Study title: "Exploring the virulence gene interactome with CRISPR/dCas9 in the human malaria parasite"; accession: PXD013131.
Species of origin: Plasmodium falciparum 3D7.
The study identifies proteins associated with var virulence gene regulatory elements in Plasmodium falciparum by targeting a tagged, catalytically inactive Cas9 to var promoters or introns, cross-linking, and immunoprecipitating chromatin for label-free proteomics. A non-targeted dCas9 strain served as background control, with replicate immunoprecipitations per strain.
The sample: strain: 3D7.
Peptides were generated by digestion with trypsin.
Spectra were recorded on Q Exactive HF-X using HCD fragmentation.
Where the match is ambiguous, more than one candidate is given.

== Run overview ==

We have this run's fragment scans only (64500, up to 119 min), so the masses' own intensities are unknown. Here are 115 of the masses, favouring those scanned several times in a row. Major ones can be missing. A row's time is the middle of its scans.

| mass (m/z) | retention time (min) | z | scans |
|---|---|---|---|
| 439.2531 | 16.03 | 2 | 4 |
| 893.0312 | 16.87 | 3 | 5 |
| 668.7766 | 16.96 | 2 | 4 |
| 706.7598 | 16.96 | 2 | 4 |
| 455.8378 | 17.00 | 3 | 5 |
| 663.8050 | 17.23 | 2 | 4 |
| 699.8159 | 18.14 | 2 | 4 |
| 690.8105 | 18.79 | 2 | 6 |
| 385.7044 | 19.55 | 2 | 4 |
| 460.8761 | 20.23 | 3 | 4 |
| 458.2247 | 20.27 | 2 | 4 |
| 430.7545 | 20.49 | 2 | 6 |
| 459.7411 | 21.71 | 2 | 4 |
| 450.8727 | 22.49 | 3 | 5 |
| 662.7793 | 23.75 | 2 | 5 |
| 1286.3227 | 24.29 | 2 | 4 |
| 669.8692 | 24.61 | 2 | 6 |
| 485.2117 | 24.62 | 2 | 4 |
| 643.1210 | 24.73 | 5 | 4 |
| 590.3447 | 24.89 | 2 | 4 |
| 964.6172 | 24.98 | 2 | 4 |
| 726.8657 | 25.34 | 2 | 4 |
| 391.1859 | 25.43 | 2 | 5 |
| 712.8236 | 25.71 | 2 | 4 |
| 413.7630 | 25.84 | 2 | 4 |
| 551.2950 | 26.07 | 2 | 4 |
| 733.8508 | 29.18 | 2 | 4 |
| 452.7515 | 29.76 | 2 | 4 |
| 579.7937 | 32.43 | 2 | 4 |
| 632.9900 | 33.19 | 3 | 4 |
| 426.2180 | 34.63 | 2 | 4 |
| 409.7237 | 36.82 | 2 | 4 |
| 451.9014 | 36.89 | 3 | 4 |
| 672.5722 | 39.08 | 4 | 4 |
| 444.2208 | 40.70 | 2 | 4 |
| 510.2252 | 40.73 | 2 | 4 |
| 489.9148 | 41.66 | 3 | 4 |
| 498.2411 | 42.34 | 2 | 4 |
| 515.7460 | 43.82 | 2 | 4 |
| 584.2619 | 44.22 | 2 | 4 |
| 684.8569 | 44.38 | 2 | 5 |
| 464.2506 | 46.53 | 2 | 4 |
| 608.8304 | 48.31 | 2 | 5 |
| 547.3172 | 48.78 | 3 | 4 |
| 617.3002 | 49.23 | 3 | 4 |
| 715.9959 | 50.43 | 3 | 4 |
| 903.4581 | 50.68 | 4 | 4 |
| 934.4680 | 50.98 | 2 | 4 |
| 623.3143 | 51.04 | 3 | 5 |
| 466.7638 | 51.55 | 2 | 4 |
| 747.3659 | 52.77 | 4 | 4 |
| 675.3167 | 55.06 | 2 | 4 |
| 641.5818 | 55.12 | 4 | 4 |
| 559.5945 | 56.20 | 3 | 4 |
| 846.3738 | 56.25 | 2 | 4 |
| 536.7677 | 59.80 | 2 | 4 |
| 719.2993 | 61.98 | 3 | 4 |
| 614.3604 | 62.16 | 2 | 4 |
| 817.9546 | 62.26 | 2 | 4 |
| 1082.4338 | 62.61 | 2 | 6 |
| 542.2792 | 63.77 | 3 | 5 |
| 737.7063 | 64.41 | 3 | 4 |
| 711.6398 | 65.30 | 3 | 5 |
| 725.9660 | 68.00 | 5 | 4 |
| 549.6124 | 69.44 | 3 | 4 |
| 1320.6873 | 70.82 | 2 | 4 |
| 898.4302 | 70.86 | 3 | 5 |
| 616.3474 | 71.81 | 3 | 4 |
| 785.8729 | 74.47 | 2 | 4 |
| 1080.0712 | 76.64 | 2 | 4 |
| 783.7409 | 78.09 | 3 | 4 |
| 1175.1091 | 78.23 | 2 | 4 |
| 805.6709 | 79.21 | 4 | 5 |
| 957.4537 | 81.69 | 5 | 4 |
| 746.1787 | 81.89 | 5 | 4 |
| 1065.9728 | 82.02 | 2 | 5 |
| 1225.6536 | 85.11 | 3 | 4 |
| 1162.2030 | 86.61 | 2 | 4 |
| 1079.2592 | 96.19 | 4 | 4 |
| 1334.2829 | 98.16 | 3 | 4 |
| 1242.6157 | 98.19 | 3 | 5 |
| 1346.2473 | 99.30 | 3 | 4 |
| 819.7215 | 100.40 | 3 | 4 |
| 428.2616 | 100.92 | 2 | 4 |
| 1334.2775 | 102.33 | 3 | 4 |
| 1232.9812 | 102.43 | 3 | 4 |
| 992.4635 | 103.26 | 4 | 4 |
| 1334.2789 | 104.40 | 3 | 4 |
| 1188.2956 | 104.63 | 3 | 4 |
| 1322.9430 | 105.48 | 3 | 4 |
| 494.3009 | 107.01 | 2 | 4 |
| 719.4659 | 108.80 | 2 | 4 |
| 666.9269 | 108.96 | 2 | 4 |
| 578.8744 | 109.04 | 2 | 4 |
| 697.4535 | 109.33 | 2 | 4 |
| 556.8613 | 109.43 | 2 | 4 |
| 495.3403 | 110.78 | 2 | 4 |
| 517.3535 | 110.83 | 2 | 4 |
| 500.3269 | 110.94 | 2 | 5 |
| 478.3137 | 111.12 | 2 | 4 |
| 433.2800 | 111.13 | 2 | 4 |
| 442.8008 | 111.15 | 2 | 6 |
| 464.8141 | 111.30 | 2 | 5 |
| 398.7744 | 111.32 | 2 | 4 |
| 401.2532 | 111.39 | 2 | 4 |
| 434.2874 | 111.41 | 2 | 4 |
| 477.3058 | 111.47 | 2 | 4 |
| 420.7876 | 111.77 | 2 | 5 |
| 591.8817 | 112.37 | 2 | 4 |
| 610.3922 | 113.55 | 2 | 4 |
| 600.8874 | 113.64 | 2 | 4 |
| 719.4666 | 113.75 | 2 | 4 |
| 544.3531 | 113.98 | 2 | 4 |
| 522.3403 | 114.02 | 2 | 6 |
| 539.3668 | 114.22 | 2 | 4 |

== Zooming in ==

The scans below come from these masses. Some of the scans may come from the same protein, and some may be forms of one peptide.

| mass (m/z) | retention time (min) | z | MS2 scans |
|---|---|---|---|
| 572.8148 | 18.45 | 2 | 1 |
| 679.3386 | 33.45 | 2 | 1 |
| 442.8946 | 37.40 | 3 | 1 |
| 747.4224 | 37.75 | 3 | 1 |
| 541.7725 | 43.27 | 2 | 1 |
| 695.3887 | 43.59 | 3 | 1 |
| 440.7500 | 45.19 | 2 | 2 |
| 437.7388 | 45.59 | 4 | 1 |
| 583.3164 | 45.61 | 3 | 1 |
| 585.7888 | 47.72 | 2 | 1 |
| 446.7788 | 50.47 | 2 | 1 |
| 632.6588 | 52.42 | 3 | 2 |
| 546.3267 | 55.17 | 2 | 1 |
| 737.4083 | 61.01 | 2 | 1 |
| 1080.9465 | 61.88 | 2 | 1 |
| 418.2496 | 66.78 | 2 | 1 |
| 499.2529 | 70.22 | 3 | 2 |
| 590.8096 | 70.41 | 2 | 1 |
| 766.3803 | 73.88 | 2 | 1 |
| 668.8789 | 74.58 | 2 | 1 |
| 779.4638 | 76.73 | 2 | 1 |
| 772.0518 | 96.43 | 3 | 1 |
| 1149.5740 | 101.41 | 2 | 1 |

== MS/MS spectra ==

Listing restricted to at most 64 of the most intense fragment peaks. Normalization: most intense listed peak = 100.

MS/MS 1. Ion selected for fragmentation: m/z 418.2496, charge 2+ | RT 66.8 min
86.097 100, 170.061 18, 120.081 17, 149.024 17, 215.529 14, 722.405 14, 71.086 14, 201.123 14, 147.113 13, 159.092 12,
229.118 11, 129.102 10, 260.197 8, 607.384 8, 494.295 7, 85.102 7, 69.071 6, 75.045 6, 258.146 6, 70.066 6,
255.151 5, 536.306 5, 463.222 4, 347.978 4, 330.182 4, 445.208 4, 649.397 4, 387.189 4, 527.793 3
Suggested sequence: IDISFLK
Match probability: 70%
Competing matches: LDSLFIK 15%
Source protein: Uncharacterized protein (PF3D7_0212400, O96204), if the peptide is right
Ion assignments for the first candidate:
86.097,L/I immonium
120.081,F immonium
129.102,y1-18
147.113,y1
201.123,a2
229.118,b2
260.197,y2
463.222,int. DISF
494.295,y4
607.384,y5
722.405,y6

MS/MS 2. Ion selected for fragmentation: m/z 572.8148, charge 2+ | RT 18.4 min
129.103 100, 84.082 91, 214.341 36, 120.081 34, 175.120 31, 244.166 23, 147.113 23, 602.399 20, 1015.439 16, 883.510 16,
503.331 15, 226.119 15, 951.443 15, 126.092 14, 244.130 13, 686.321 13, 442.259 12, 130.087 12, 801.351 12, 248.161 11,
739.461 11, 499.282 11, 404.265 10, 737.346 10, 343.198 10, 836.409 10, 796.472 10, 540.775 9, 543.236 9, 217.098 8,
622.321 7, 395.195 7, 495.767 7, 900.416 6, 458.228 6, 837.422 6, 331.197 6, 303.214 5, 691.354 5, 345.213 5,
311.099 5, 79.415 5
Suggested sequence: FNSGHVVTKR
Match probability: 99%
Source protein: 60S ribosomal protein L36 (PF3D7_1109900, Q8I713)
Ion assignments:
84.082,K-17 immonium
120.081,F immonium
175.120,y1
303.214,y2
404.265,y3
442.259,y8^2
499.282,y9^2
503.331,y4
543.236,b5
602.399,y5
739.461,y6
796.472,y7
883.510,y8

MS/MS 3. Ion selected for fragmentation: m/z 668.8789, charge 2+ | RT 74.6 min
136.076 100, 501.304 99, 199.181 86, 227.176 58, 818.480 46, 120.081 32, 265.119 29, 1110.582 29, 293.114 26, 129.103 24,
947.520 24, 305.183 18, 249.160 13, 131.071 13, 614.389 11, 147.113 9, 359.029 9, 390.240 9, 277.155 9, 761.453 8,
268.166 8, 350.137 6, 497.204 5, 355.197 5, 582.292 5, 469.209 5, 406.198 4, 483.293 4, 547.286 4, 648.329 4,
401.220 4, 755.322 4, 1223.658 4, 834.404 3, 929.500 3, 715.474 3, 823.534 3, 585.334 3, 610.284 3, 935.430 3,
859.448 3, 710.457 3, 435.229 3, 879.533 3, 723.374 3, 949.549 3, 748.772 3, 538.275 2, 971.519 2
Suggested sequence: LLYEGFIPVASK
Match probability: 99%
Source protein: Arginyl-tRNA--protein transferase (PF3D7_0212900, O96210)
Ion assignments:
120.081,F immonium
129.103,y1-18
136.076,Y immonium
147.113,y1
199.181,a2
227.176,b2
249.160,int. LY-28
265.119,int. YE-28
268.166,int. PVA
277.155,int. LY
293.114,int. YE
305.183,y3
350.137,int. YEG
355.197,int. PVAS
390.240,b3
406.198,int. LYE
483.293,y5-18
497.204,int. YEGF
501.304,y5
547.286,y10-17^2
614.389,y6
723.374,b6
761.453,y7
818.480,y8
947.520,y9
1110.582,y10

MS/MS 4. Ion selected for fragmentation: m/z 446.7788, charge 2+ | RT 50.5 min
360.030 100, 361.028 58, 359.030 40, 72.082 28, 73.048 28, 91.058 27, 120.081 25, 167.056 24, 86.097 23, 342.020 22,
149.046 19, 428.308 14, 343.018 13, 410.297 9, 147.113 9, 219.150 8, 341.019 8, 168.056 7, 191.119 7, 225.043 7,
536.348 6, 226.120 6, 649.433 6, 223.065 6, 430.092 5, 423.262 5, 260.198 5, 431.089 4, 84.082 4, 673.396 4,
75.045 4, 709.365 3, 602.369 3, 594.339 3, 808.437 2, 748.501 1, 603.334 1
Suggested sequence: GSVIIYIK
Match probability: 99%
Source protein: Serine-repeat antigen protein 6 (SERA6, Q9TY96)
Ion assignments:
72.082,V immonium
84.082,K-17 immonium
86.097,L/I immonium
147.113,y1
226.120,b3-18
260.198,y2
423.262,y3
536.348,y4
649.433,y5
748.501,y6

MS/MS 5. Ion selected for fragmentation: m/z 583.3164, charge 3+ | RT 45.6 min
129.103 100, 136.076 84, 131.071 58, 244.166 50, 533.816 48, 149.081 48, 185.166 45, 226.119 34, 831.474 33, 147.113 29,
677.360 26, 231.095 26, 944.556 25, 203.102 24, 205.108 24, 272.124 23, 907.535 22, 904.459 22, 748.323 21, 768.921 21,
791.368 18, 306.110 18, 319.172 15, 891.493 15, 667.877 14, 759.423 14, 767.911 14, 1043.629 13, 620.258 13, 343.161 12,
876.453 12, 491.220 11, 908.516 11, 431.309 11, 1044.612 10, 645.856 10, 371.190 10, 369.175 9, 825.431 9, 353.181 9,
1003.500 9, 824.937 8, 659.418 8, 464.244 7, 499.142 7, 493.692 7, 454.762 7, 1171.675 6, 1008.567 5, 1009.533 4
Suggested sequence: VNEAYQVLGDIDKKR
Match probability: 99%
Source protein: Ring-infected erythrocyte surface antigen (PF3D7_0102200, Q8I0U6)
Ion assignments:
136.076,Y immonium
343.161,b3
431.309,y3
659.418,y5
667.877,y11^2
767.911,y13^2
824.937,y14^2
825.431,y14^2+i
831.474,y7
944.556,y8
1043.629,y9
1171.675,y10

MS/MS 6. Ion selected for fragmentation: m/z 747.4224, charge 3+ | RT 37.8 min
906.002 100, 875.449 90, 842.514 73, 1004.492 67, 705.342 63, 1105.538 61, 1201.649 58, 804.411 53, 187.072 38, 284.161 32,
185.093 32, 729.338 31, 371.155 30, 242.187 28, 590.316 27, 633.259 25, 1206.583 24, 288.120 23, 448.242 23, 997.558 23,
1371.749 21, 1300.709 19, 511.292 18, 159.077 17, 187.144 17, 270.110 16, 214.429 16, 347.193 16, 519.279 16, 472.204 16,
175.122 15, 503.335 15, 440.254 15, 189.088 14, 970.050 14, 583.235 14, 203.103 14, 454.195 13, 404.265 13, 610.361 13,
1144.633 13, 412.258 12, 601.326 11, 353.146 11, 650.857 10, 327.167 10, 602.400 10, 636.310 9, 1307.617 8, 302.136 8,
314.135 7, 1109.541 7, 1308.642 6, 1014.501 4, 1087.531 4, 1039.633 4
Against scan 2, this peptide measures about 1095.63 Da heavier. Shared peaks include that scan's y1, y3, y4 and y5.
Suggested sequence: STIKPATGIAVGFNSGHVVTKR
Match probability: 99%
Source protein: 60S ribosomal protein L36 (PF3D7_1109900, Q8I713)
Ion assignments:
175.122,y1
189.088,b2
284.161,b3-18
327.167,int. PATG
404.265,y3
412.258,b4-18
440.254,int. PATGI
503.335,y4
511.292,int. PATGIA
601.326,y11^2
602.400,y5
650.857,y12^2
906.002,y18^2
970.050,y19^2
997.558,y9
1039.633,b11
1144.633,y10
1201.649,y11
1300.709,y12
1371.749,y13
Probable second peptide in the scan: GETTTEAVDAATAEK, 2+, precursor 747.35. Ions: b2 187.072, b3 288.120, y3 347.193, y4 448.242, y5 519.279, y6 590.316, y7 705.342, y8 804.411, y9 875.449, y10 1004.492, y11 1105.538, y12 1206.583

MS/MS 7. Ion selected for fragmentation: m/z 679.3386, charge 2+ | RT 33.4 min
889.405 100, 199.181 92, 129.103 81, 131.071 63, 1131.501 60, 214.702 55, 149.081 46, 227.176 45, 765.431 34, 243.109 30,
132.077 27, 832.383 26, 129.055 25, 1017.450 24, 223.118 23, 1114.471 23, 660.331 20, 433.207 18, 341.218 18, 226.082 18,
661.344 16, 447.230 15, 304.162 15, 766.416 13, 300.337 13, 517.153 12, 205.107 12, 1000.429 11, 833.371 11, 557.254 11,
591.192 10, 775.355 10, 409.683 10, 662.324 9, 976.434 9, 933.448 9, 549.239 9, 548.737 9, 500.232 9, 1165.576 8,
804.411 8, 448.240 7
Suggested sequence: LINQGGDNLEER
Match probability: 99%
Source protein: a variant or close relative of Ring-infected erythrocyte surface antigen (PF3D7_0102200, Q8I0U6)
Ion assignments:
199.181,a2
227.176,b2
243.109,int. NQ
304.162,y2
341.218,b3
433.207,y3
500.232,y9-18^2
557.254,y10-18^2
660.331,y5
775.355,y6
832.383,y7
889.405,y8
1000.429,y9-17
1017.450,y9
1114.471,y10-17
1131.501,y10

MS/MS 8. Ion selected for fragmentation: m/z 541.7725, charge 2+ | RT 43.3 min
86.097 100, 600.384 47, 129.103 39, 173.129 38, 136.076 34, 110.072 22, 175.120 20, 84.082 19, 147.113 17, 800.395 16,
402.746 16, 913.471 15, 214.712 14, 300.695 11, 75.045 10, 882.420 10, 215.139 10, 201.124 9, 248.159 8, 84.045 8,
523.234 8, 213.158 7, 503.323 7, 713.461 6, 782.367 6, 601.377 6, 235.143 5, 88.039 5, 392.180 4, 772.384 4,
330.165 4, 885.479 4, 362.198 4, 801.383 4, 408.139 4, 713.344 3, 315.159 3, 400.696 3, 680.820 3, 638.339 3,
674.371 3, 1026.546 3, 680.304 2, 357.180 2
Suggested sequence: SIDEYINTK
Match probability: 98%
Source protein: Uncharacterized protein (PF3D7_0212400, O96204)
Ion assignments:
84.045,E-18 immonium
84.082,K-17 immonium
86.097,L/I immonium
88.039,D immonium
129.103,y1-18
136.076,Y immonium
147.113,y1
173.129,a2
201.124,b2
248.159,y2
362.198,y3
408.139,int. DEY
638.339,y5
882.420,y7

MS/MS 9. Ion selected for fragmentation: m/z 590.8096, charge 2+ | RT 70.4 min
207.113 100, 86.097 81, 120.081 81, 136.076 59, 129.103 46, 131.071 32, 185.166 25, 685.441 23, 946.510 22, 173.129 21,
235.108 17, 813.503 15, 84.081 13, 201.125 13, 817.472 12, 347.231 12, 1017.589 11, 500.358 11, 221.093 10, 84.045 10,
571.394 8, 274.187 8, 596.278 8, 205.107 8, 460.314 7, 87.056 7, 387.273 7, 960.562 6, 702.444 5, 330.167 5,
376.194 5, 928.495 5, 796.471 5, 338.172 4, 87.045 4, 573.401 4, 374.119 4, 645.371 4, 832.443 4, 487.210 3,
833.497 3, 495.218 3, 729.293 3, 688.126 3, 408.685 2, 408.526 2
Suggested sequence: SFEDEIISLK
Match probability: 99%
Source protein: Uncharacterized protein (PF3D7_0212400, O96204)
Ion assignments:
84.045,E-18 immonium
84.081,K-17 immonium
86.097,L/I immonium
120.081,F immonium
129.103,y1-18
173.129,int. IS-28
201.125,int. IS
207.113,a2
235.108,b2
347.231,y3
374.119,int. EDE
460.314,y4
487.210,int. EDEI
573.401,y5
702.444,y6
817.472,y7
928.495,y8-18
946.510,y8

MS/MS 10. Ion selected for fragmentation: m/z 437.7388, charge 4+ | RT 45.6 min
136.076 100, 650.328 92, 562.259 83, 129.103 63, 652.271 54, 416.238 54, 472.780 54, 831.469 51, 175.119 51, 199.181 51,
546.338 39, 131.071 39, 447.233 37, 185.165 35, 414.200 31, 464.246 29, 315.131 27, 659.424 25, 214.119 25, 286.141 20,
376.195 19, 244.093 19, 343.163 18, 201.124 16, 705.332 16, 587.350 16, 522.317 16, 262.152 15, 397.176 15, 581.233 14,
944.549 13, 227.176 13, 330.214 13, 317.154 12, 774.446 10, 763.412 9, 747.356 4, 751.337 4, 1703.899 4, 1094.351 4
Same neutral mass as scan 5, at another charge and at about the same time. Shared peaks include that scan's b3, y5, y7 and y8.
Suggested sequence: VNEAYQVLGDIDKKR
Match probability: 99%
Source protein: Ring-infected erythrocyte surface antigen (PF3D7_0102200, Q8I0U6)
Ion assignments:
136.076,Y immonium
175.119,y1
214.119,b2
244.093,int. NE
286.141,int. LGD
315.131,int. NEA
330.214,y5^2
343.163,b3
397.176,b4-17
414.200,b4
416.238,y7^2
472.780,y8^2
522.317,y9^2
546.338,y4
659.424,y5
705.332,b6
774.446,y6
831.469,y7
944.549,y8

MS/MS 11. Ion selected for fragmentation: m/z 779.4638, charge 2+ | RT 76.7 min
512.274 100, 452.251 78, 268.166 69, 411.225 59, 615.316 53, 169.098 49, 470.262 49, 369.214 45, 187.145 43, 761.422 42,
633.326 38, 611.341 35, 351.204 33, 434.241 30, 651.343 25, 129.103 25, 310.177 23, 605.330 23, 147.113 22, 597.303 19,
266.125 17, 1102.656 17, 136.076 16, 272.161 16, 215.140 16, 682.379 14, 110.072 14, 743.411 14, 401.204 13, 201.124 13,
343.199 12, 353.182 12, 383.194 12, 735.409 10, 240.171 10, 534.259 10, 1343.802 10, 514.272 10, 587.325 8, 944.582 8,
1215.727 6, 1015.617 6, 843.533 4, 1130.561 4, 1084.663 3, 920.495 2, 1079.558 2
Suggested sequence: TIGALSATQLAILASK
Match probability: 90%
Source protein: Armadillo-domain containing rhoptry protein (PF3D7_0414900, C0H4A5)
Ion assignments:
129.103,y1-18
147.113,y1
187.145,a2
215.140,b2
272.161,b3
343.199,b4
843.533,y8
944.582,y9
1015.617,y10
1102.656,y11
1215.727,y12
1343.802,y14

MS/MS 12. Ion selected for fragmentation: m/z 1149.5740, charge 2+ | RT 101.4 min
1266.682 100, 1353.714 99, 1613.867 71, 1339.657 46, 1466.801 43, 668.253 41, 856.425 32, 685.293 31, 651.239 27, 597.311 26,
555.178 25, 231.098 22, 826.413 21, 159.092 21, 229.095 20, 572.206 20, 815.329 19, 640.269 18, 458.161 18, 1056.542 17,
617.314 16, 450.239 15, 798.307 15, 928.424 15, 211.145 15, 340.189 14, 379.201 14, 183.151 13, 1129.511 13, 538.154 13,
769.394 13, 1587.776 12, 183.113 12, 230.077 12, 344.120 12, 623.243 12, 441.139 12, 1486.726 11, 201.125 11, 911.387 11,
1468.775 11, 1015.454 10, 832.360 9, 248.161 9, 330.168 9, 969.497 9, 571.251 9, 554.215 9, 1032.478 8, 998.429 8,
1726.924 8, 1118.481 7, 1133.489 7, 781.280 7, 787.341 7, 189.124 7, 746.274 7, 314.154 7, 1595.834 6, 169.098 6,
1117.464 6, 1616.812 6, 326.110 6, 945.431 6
Suggested sequence: NNNDNIFLSPLSISTAFAMTK
Match probability: 99%
Source protein: Antithrombin-III (SERPINC1, P41361, Bos taurus), a common contaminant
Ion assignments:
183.113,int. LS-18
183.151,int. PL-28
201.125,int. LS
211.145,int. PL
229.095,b2
230.077,int. ND
248.161,y2
326.110,b3-17
344.120,int. NND
379.201,y3
441.139,b4-17
450.239,y4
458.161,b4
555.178,b5-17
572.206,b5
597.311,y5
685.293,b6
769.394,y7
815.329,b7-17
832.360,b7
856.425,y8
928.424,b8-17
969.497,y9
1015.454,b9-17
1032.478,b9
1056.542,y10
1266.682,y12
1353.714,y13
1466.801,y14
1595.834,y15-18
1613.867,y15

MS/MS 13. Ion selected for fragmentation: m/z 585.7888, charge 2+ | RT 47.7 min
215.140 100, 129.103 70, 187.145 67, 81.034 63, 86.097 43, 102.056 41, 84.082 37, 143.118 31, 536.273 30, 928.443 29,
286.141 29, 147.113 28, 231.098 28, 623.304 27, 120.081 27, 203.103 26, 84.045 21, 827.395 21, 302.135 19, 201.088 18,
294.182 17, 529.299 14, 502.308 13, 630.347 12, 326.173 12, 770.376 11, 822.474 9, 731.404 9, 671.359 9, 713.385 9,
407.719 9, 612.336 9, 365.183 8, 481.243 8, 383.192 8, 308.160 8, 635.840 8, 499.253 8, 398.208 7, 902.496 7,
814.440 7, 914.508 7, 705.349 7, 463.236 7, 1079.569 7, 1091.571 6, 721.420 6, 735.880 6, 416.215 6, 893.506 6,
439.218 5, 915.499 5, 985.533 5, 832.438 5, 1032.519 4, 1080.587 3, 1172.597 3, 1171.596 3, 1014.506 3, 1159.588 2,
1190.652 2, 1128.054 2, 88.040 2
Suggested sequence: EITGFSPYEK
Match probability: 99%
Source protein: 60S ribosomal protein L36 (PF3D7_1109900, Q8I713)
Ion assignments:
84.045,E-18 immonium
84.082,K-17 immonium
86.097,L/I immonium
102.056,a1
120.081,F immonium
129.103,y1-18
147.113,y1
215.140,a2
326.173,b3-18
383.192,b4-18
439.218,y3
536.273,y4
623.304,y5
770.376,y6
827.395,y7
928.443,y8

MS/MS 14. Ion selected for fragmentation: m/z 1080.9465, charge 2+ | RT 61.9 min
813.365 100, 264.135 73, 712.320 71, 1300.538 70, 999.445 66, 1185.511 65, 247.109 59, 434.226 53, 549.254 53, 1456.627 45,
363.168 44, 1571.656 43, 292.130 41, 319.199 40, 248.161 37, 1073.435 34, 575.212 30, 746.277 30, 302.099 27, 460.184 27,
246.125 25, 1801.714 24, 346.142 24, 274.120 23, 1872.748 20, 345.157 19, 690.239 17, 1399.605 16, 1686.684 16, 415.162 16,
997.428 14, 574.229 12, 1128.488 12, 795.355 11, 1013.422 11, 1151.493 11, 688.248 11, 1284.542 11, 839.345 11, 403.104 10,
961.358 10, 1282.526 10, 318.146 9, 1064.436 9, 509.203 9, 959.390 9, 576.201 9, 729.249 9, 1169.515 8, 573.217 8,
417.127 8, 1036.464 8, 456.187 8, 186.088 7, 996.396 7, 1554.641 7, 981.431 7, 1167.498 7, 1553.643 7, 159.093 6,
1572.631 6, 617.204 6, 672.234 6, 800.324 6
Suggested sequence: no reliable match

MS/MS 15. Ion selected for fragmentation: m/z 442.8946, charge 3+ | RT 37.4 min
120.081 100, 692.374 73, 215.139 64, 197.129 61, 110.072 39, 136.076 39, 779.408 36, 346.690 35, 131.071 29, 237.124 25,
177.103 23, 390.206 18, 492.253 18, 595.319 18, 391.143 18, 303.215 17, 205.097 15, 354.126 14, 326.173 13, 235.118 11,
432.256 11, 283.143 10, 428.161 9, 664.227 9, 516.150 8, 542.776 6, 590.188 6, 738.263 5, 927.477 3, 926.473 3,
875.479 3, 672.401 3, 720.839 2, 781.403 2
Against scan 13, this peptide measures about 156.10 Da heavier. Shifted by that mass: that scan's y1 to 303.215 (y2 here), y3 to 595.319 (y4 here), y4 to 692.374 (y5 here), y5 to 779.408 (y6 here), y6 to 926.473 (y7 here).
Suggested sequence: EITGFSPYEKR
Match probability: 99%
Source protein: 60S ribosomal protein L36 (PF3D7_1109900, Q8I713)
Ion assignments:
120.081,F immonium
136.076,Y immonium
177.103,int. GF-28
205.097,int. GF
215.139,a2
303.215,y2
326.173,b3-18
346.690,y5^2
390.206,y6^2
432.256,y3
492.253,y8^2
542.776,y9^2
595.319,y4
692.374,y5
779.408,y6
926.473,y7
927.477,y7+i

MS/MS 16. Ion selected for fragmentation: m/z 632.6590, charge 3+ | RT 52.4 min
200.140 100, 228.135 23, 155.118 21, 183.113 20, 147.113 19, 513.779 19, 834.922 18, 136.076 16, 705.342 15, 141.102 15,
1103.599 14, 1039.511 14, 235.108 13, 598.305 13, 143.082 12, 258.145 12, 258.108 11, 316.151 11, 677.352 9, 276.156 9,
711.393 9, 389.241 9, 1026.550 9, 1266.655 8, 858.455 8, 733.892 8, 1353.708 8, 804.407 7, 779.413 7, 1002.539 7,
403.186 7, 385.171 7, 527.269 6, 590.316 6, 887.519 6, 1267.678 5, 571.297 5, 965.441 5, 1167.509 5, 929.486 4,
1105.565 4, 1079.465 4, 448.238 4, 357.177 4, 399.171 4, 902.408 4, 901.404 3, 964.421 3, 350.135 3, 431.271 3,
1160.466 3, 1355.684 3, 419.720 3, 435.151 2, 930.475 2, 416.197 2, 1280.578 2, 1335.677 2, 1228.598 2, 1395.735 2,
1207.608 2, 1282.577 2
Suggested sequence: NISDLSYTDQKEILEK
Match probability: 99%
Source protein: Ring-infected erythrocyte surface antigen (PF3D7_0102200, Q8I0U6)
Ion assignments:
136.076,Y immonium
147.113,y1
200.140,a2
228.135,b2
258.145,y2-18
276.156,y2
316.151,int. ISD
389.241,y3
403.186,int. SDLS
677.352,y11^2
733.892,y12^2
834.922,y14^2
887.519,y7
1002.539,y8
1103.599,y9
1266.655,y10
1335.677,y11-18

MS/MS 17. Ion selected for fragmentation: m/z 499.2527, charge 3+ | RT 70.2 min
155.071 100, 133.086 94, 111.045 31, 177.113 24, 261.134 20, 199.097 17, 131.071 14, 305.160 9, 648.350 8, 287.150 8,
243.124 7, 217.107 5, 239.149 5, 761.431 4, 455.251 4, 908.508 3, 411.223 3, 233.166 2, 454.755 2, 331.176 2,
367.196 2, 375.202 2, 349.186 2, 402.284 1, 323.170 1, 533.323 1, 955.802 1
Suggested sequence: NNMDLFIDMVKR
Match probability: 90%
Source protein: Serine-repeat antigen protein 6 (SERA6, Q9TY96)
Ion assignments:
402.284,y3
454.755,y7^2
533.323,y4
648.350,y5
761.431,y6
908.508,y7

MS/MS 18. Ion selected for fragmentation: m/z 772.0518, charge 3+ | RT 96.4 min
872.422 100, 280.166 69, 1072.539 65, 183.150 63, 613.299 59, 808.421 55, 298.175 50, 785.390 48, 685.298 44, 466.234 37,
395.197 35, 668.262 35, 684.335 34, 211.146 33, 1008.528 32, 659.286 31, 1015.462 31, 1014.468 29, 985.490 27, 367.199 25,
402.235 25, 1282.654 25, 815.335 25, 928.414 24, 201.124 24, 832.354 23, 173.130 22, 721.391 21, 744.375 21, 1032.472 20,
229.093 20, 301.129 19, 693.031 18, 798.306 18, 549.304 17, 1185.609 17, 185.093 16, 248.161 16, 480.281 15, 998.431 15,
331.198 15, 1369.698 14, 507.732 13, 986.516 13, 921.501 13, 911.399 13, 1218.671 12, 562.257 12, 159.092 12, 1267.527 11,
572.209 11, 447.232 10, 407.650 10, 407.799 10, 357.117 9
Relative to scan 12, this peptide measures about 16.00 Da heavier. The peaks in common include scan 12's b2, b5, b6, b7, b9 and y2. Moved by the same mass: scan 12's y3 to 395.197, y4 to 466.234, y5 to 613.299, y7 to 785.390, y8 to 872.422.
Suggested sequence: NNNDNIFLSPLSISTAFAM[Oxidation]TK
Match probability: 99%
Source protein: Antithrombin-III (SERPINC1, P41361, Bos taurus), a common contaminant
Ion assignments:
173.130,int. LS-28
183.150,int. PL-28
185.093,int. SP
201.124,int. LS
211.146,int. PL
229.093,b2
248.161,y2
280.166,int. LSP-18
298.175,int. LSP
331.198,y3-64
395.197,y3
402.235,y4-64
466.234,y4
549.304,y5-64
572.209,b5
613.299,y5
668.262,b6-17
684.335,y6
685.298,b6
721.391,y7-64
785.390,y7
808.421,y8-64
815.335,b7-17
832.354,b7
872.422,y8
921.501,y9-64
928.414,b8-17
985.490,y9
986.516,y18^2
1014.468,b9-18
1015.462,b9-17
1032.472,b9
1072.539,y10
1185.609,y11
1218.671,y12-64
1282.654,y12
1369.698,y13

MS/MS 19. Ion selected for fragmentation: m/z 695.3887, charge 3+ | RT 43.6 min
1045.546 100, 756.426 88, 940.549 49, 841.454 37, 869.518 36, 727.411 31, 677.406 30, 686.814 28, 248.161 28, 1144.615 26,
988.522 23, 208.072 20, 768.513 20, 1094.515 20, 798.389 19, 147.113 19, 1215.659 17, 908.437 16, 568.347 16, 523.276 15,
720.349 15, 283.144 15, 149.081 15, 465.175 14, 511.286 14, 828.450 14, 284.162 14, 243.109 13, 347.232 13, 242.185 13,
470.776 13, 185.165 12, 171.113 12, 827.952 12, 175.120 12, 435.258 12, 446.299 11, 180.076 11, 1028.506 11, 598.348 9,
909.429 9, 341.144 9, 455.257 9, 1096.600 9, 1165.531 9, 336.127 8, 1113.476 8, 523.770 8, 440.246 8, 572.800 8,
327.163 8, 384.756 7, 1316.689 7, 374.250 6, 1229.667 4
Against scan 6, this peptide measures about 156.10 Da lighter. Moved by the same mass: that scan's y3 to 248.161 (y2 here), y4 to 347.232 (y3 here), y5 to 446.299 (y4 here), y9 to 841.454 (y8 here), y10 to 988.522 (y9 here).
Suggested sequence: STIKPATGIAVGFNSGHVVTK
Match probability: 99%
Source protein: 60S ribosomal protein L36 (PF3D7_1109900, Q8I713)
Ion assignments:
147.113,y1
171.113,int. GI
242.185,int. IK
248.161,y2
284.162,b3-18
347.232,y3
435.258,b9^2
446.299,y4
470.776,b10^2
511.286,int. PATGIA
523.276,y10^2
727.411,y7
756.426,b8
827.952,y17^2
828.450,y17^2+i
841.454,y8
869.518,b9
940.549,b10
988.522,y9
1045.546,y10
1144.615,y11
1215.659,y12

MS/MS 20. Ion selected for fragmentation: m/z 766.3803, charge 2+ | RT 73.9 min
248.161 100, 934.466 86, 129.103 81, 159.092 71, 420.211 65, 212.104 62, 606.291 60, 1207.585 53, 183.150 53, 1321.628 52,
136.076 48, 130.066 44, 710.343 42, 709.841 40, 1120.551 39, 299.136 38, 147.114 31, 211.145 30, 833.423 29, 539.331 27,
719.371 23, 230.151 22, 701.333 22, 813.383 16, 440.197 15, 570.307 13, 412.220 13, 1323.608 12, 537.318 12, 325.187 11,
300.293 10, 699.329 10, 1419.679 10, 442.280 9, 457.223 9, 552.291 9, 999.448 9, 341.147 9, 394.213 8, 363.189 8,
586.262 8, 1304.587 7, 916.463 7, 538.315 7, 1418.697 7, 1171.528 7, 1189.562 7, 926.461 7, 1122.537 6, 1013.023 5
Suggested sequence: LPNSWTNLWGDTK
Match probability: 99%
Source protein: Serine-repeat antigen protein 6 (SERA6, Q9TY96)
Ion assignments:
129.103,y1-18
147.114,y1
159.092,W immonium
183.150,a2
211.145,b2
212.104,int. PN
230.151,y2-18
248.161,y2
299.136,int. PNS
325.187,b3
363.189,y3
394.213,b4-18
412.220,b4
420.211,y4
586.262,int. PNSWT
606.291,y5
701.333,y12-17^2
709.841,y12^2
710.343,y12^2+i
719.371,y6
813.383,b7
833.423,y7
916.463,y8-18
926.461,b8
934.466,y8
1120.551,y9
1189.562,y10-18
1207.585,y10
1304.587,y11-17
1321.628,y11
1418.697,y12

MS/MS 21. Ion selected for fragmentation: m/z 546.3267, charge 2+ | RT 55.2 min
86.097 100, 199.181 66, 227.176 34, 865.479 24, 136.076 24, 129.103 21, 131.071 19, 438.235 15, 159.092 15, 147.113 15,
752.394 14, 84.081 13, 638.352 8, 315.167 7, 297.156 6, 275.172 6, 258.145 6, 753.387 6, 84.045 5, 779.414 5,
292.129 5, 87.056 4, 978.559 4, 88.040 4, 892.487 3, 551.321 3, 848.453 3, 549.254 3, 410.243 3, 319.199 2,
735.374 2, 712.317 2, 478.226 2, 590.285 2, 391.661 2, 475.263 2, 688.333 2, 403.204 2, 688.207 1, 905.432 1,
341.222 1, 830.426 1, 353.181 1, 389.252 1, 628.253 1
Suggested sequence: LLLNSIYQK
Match probability: 99%
Source protein: Translation machinery-associated protein 46, putative (PF3D7_1244800, Q8I4Y3)
Ion assignments:
84.045,Q-17 immonium
84.081,K-17 immonium
86.097,L/I immonium
87.056,N immonium
129.103,y1-18
136.076,Y immonium
147.113,y1
199.181,a2
227.176,b2
258.145,y2-17
275.172,y2
292.129,int. YQ
297.156,int. LNS-18
315.167,int. LNS
438.235,y3
551.321,y4
638.352,y5
735.374,y6-17
752.394,y6
848.453,y7-17
865.479,y7
978.559,y8

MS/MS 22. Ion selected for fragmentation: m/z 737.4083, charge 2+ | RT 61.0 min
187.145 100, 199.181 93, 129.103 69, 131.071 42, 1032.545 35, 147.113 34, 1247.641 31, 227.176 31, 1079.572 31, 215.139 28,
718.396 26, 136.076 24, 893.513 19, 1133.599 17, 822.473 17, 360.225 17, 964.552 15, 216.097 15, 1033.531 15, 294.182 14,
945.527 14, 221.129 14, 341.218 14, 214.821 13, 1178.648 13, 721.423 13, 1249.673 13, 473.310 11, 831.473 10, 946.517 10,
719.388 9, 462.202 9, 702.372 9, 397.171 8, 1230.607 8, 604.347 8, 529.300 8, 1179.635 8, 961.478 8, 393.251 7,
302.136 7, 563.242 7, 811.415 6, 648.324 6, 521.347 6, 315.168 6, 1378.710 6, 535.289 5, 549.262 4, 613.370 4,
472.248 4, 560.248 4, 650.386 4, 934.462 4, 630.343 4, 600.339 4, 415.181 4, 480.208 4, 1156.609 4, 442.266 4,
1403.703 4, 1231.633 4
Suggested sequence: LINTSNINMLNVK
Match probability: 99%
Source protein: Uncharacterized protein (PF3D7_0704300, A0A143ZVW7)
Ion assignments:
129.103,y1-18
147.113,y1
199.181,a2
227.176,b2
315.168,int. SNI
341.218,b3
360.225,y3
442.266,b4
473.310,y4
529.300,b5
604.347,y5
718.396,y6
831.473,y7
945.527,y8
1032.545,y9
1133.599,y10
1230.607,y11-17
1247.641,y11

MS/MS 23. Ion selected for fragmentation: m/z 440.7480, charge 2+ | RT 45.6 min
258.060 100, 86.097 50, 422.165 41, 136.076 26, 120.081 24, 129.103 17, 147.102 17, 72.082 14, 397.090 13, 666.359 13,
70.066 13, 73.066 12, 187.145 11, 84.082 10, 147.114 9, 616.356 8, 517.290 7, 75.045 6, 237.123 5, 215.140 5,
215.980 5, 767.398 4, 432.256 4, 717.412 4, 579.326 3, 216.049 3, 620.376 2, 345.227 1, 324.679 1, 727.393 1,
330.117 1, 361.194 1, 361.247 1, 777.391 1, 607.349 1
Suggested sequence: LTSFSLGR
Match probability: 99%
Source protein: Actin-related protein, putative (PF3D7_1422800, Q8ILM5)
Ion assignments:
86.097,L/I immonium
120.081,F immonium
187.145,a2
215.140,b2
324.679,y6-18^2
345.227,y3
432.256,y4
579.326,y5
666.359,y6
767.398,y7

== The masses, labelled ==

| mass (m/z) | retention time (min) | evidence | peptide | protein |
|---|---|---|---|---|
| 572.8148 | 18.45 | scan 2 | FNSGHVVTKR | 60S ribosomal protein L36 (Q8I713) |
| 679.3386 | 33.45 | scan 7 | LINQGGDNLEER | a variant or close relative of Ring-infected erythrocyte surface antigen (Q8I0U6) |
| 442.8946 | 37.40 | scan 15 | EITGFSPYEKR | 60S ribosomal protein L36 (Q8I713) |
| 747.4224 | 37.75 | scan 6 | STIKPATGIAVGFNSGHVVTKR | 60S ribosomal protein L36 (Q8I713) |
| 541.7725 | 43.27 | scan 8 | SIDEYINTK | Uncharacterized protein (O96204) |
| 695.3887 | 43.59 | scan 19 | STIKPATGIAVGFNSGHVVTK | 60S ribosomal protein L36 (Q8I713) |
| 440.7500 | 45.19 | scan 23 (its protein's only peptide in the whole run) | LTSFSLGR | Actin-related protein, putative (Q8ILM5) (rests on one peptide) |
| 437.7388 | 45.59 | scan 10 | VNEAYQVLGDIDKKR | Ring-infected erythrocyte surface antigen (Q8I0U6) |
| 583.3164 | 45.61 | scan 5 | VNEAYQVLGDIDKKR | Ring-infected erythrocyte surface antigen (Q8I0U6) |
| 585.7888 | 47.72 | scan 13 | EITGFSPYEK | 60S ribosomal protein L36 (Q8I713) |
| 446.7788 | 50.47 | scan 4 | GSVIIYIK | SERA6 |
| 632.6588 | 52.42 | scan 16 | NISDLSYTDQKEILEK | Ring-infected erythrocyte surface antigen (Q8I0U6) |
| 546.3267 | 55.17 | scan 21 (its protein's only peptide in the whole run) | LLLNSIYQK | Translation machinery-associated protein 46, putative (Q8I4Y3) (rests on one peptide) |
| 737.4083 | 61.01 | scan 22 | LINTSNINMLNVK | Uncharacterized protein (A0A143ZVW7) |
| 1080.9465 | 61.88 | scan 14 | no label | - |
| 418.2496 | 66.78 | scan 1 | IDISFLK (uncertain) | Uncharacterized protein (O96204), if the peptide is right |
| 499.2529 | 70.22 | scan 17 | NNMDLFIDMVKR | SERA6 |
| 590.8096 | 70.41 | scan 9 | SFEDEIISLK | Uncharacterized protein (O96204) |
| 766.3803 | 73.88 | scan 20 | LPNSWTNLWGDTK | SERA6 |
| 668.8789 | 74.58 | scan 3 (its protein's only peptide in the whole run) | LLYEGFIPVASK | Arginyl-tRNA--protein transferase (O96210) (rests on one peptide) |
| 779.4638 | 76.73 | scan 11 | TIGALSATQLAILASK | Armadillo-domain containing rhoptry protein (C0H4A5) |
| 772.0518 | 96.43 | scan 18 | NNNDNIFLSPLSISTAFAM[Oxidation]TK | SERPINC1 of Bos taurus, a contaminant |
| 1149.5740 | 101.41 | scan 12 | NNNDNIFLSPLSISTAFAMTK | SERPINC1 of Bos taurus, a contaminant |

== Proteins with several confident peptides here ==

- Scans 2, 6, 13, 15 and 19: 5 peptides of 60S ribosomal protein L36 (PF3D7_1109900, Q8I713). These scans cover residues 5-26 and 50-60 of its 112 residues.
- Scans 4, 17 and 20: 3 peptides of Serine-repeat antigen protein 6 (SERA6, Q9TY96). These scans cover residues 723-735, 761-772 and 778-785 of its 1031 residues.
- Scans 5, 7, 10 and 16: 3 peptides of Ring-infected erythrocyte surface antigen (PF3D7_0102200, Q8I0U6) or of its close relatives.
- Scans 8 and 9: 2 peptides of Uncharacterized protein (PF3D7_0212400, O96204). These scans cover residues 49-58 and 3985-3993 of its 4091 residues. Scan 1 may belong here too.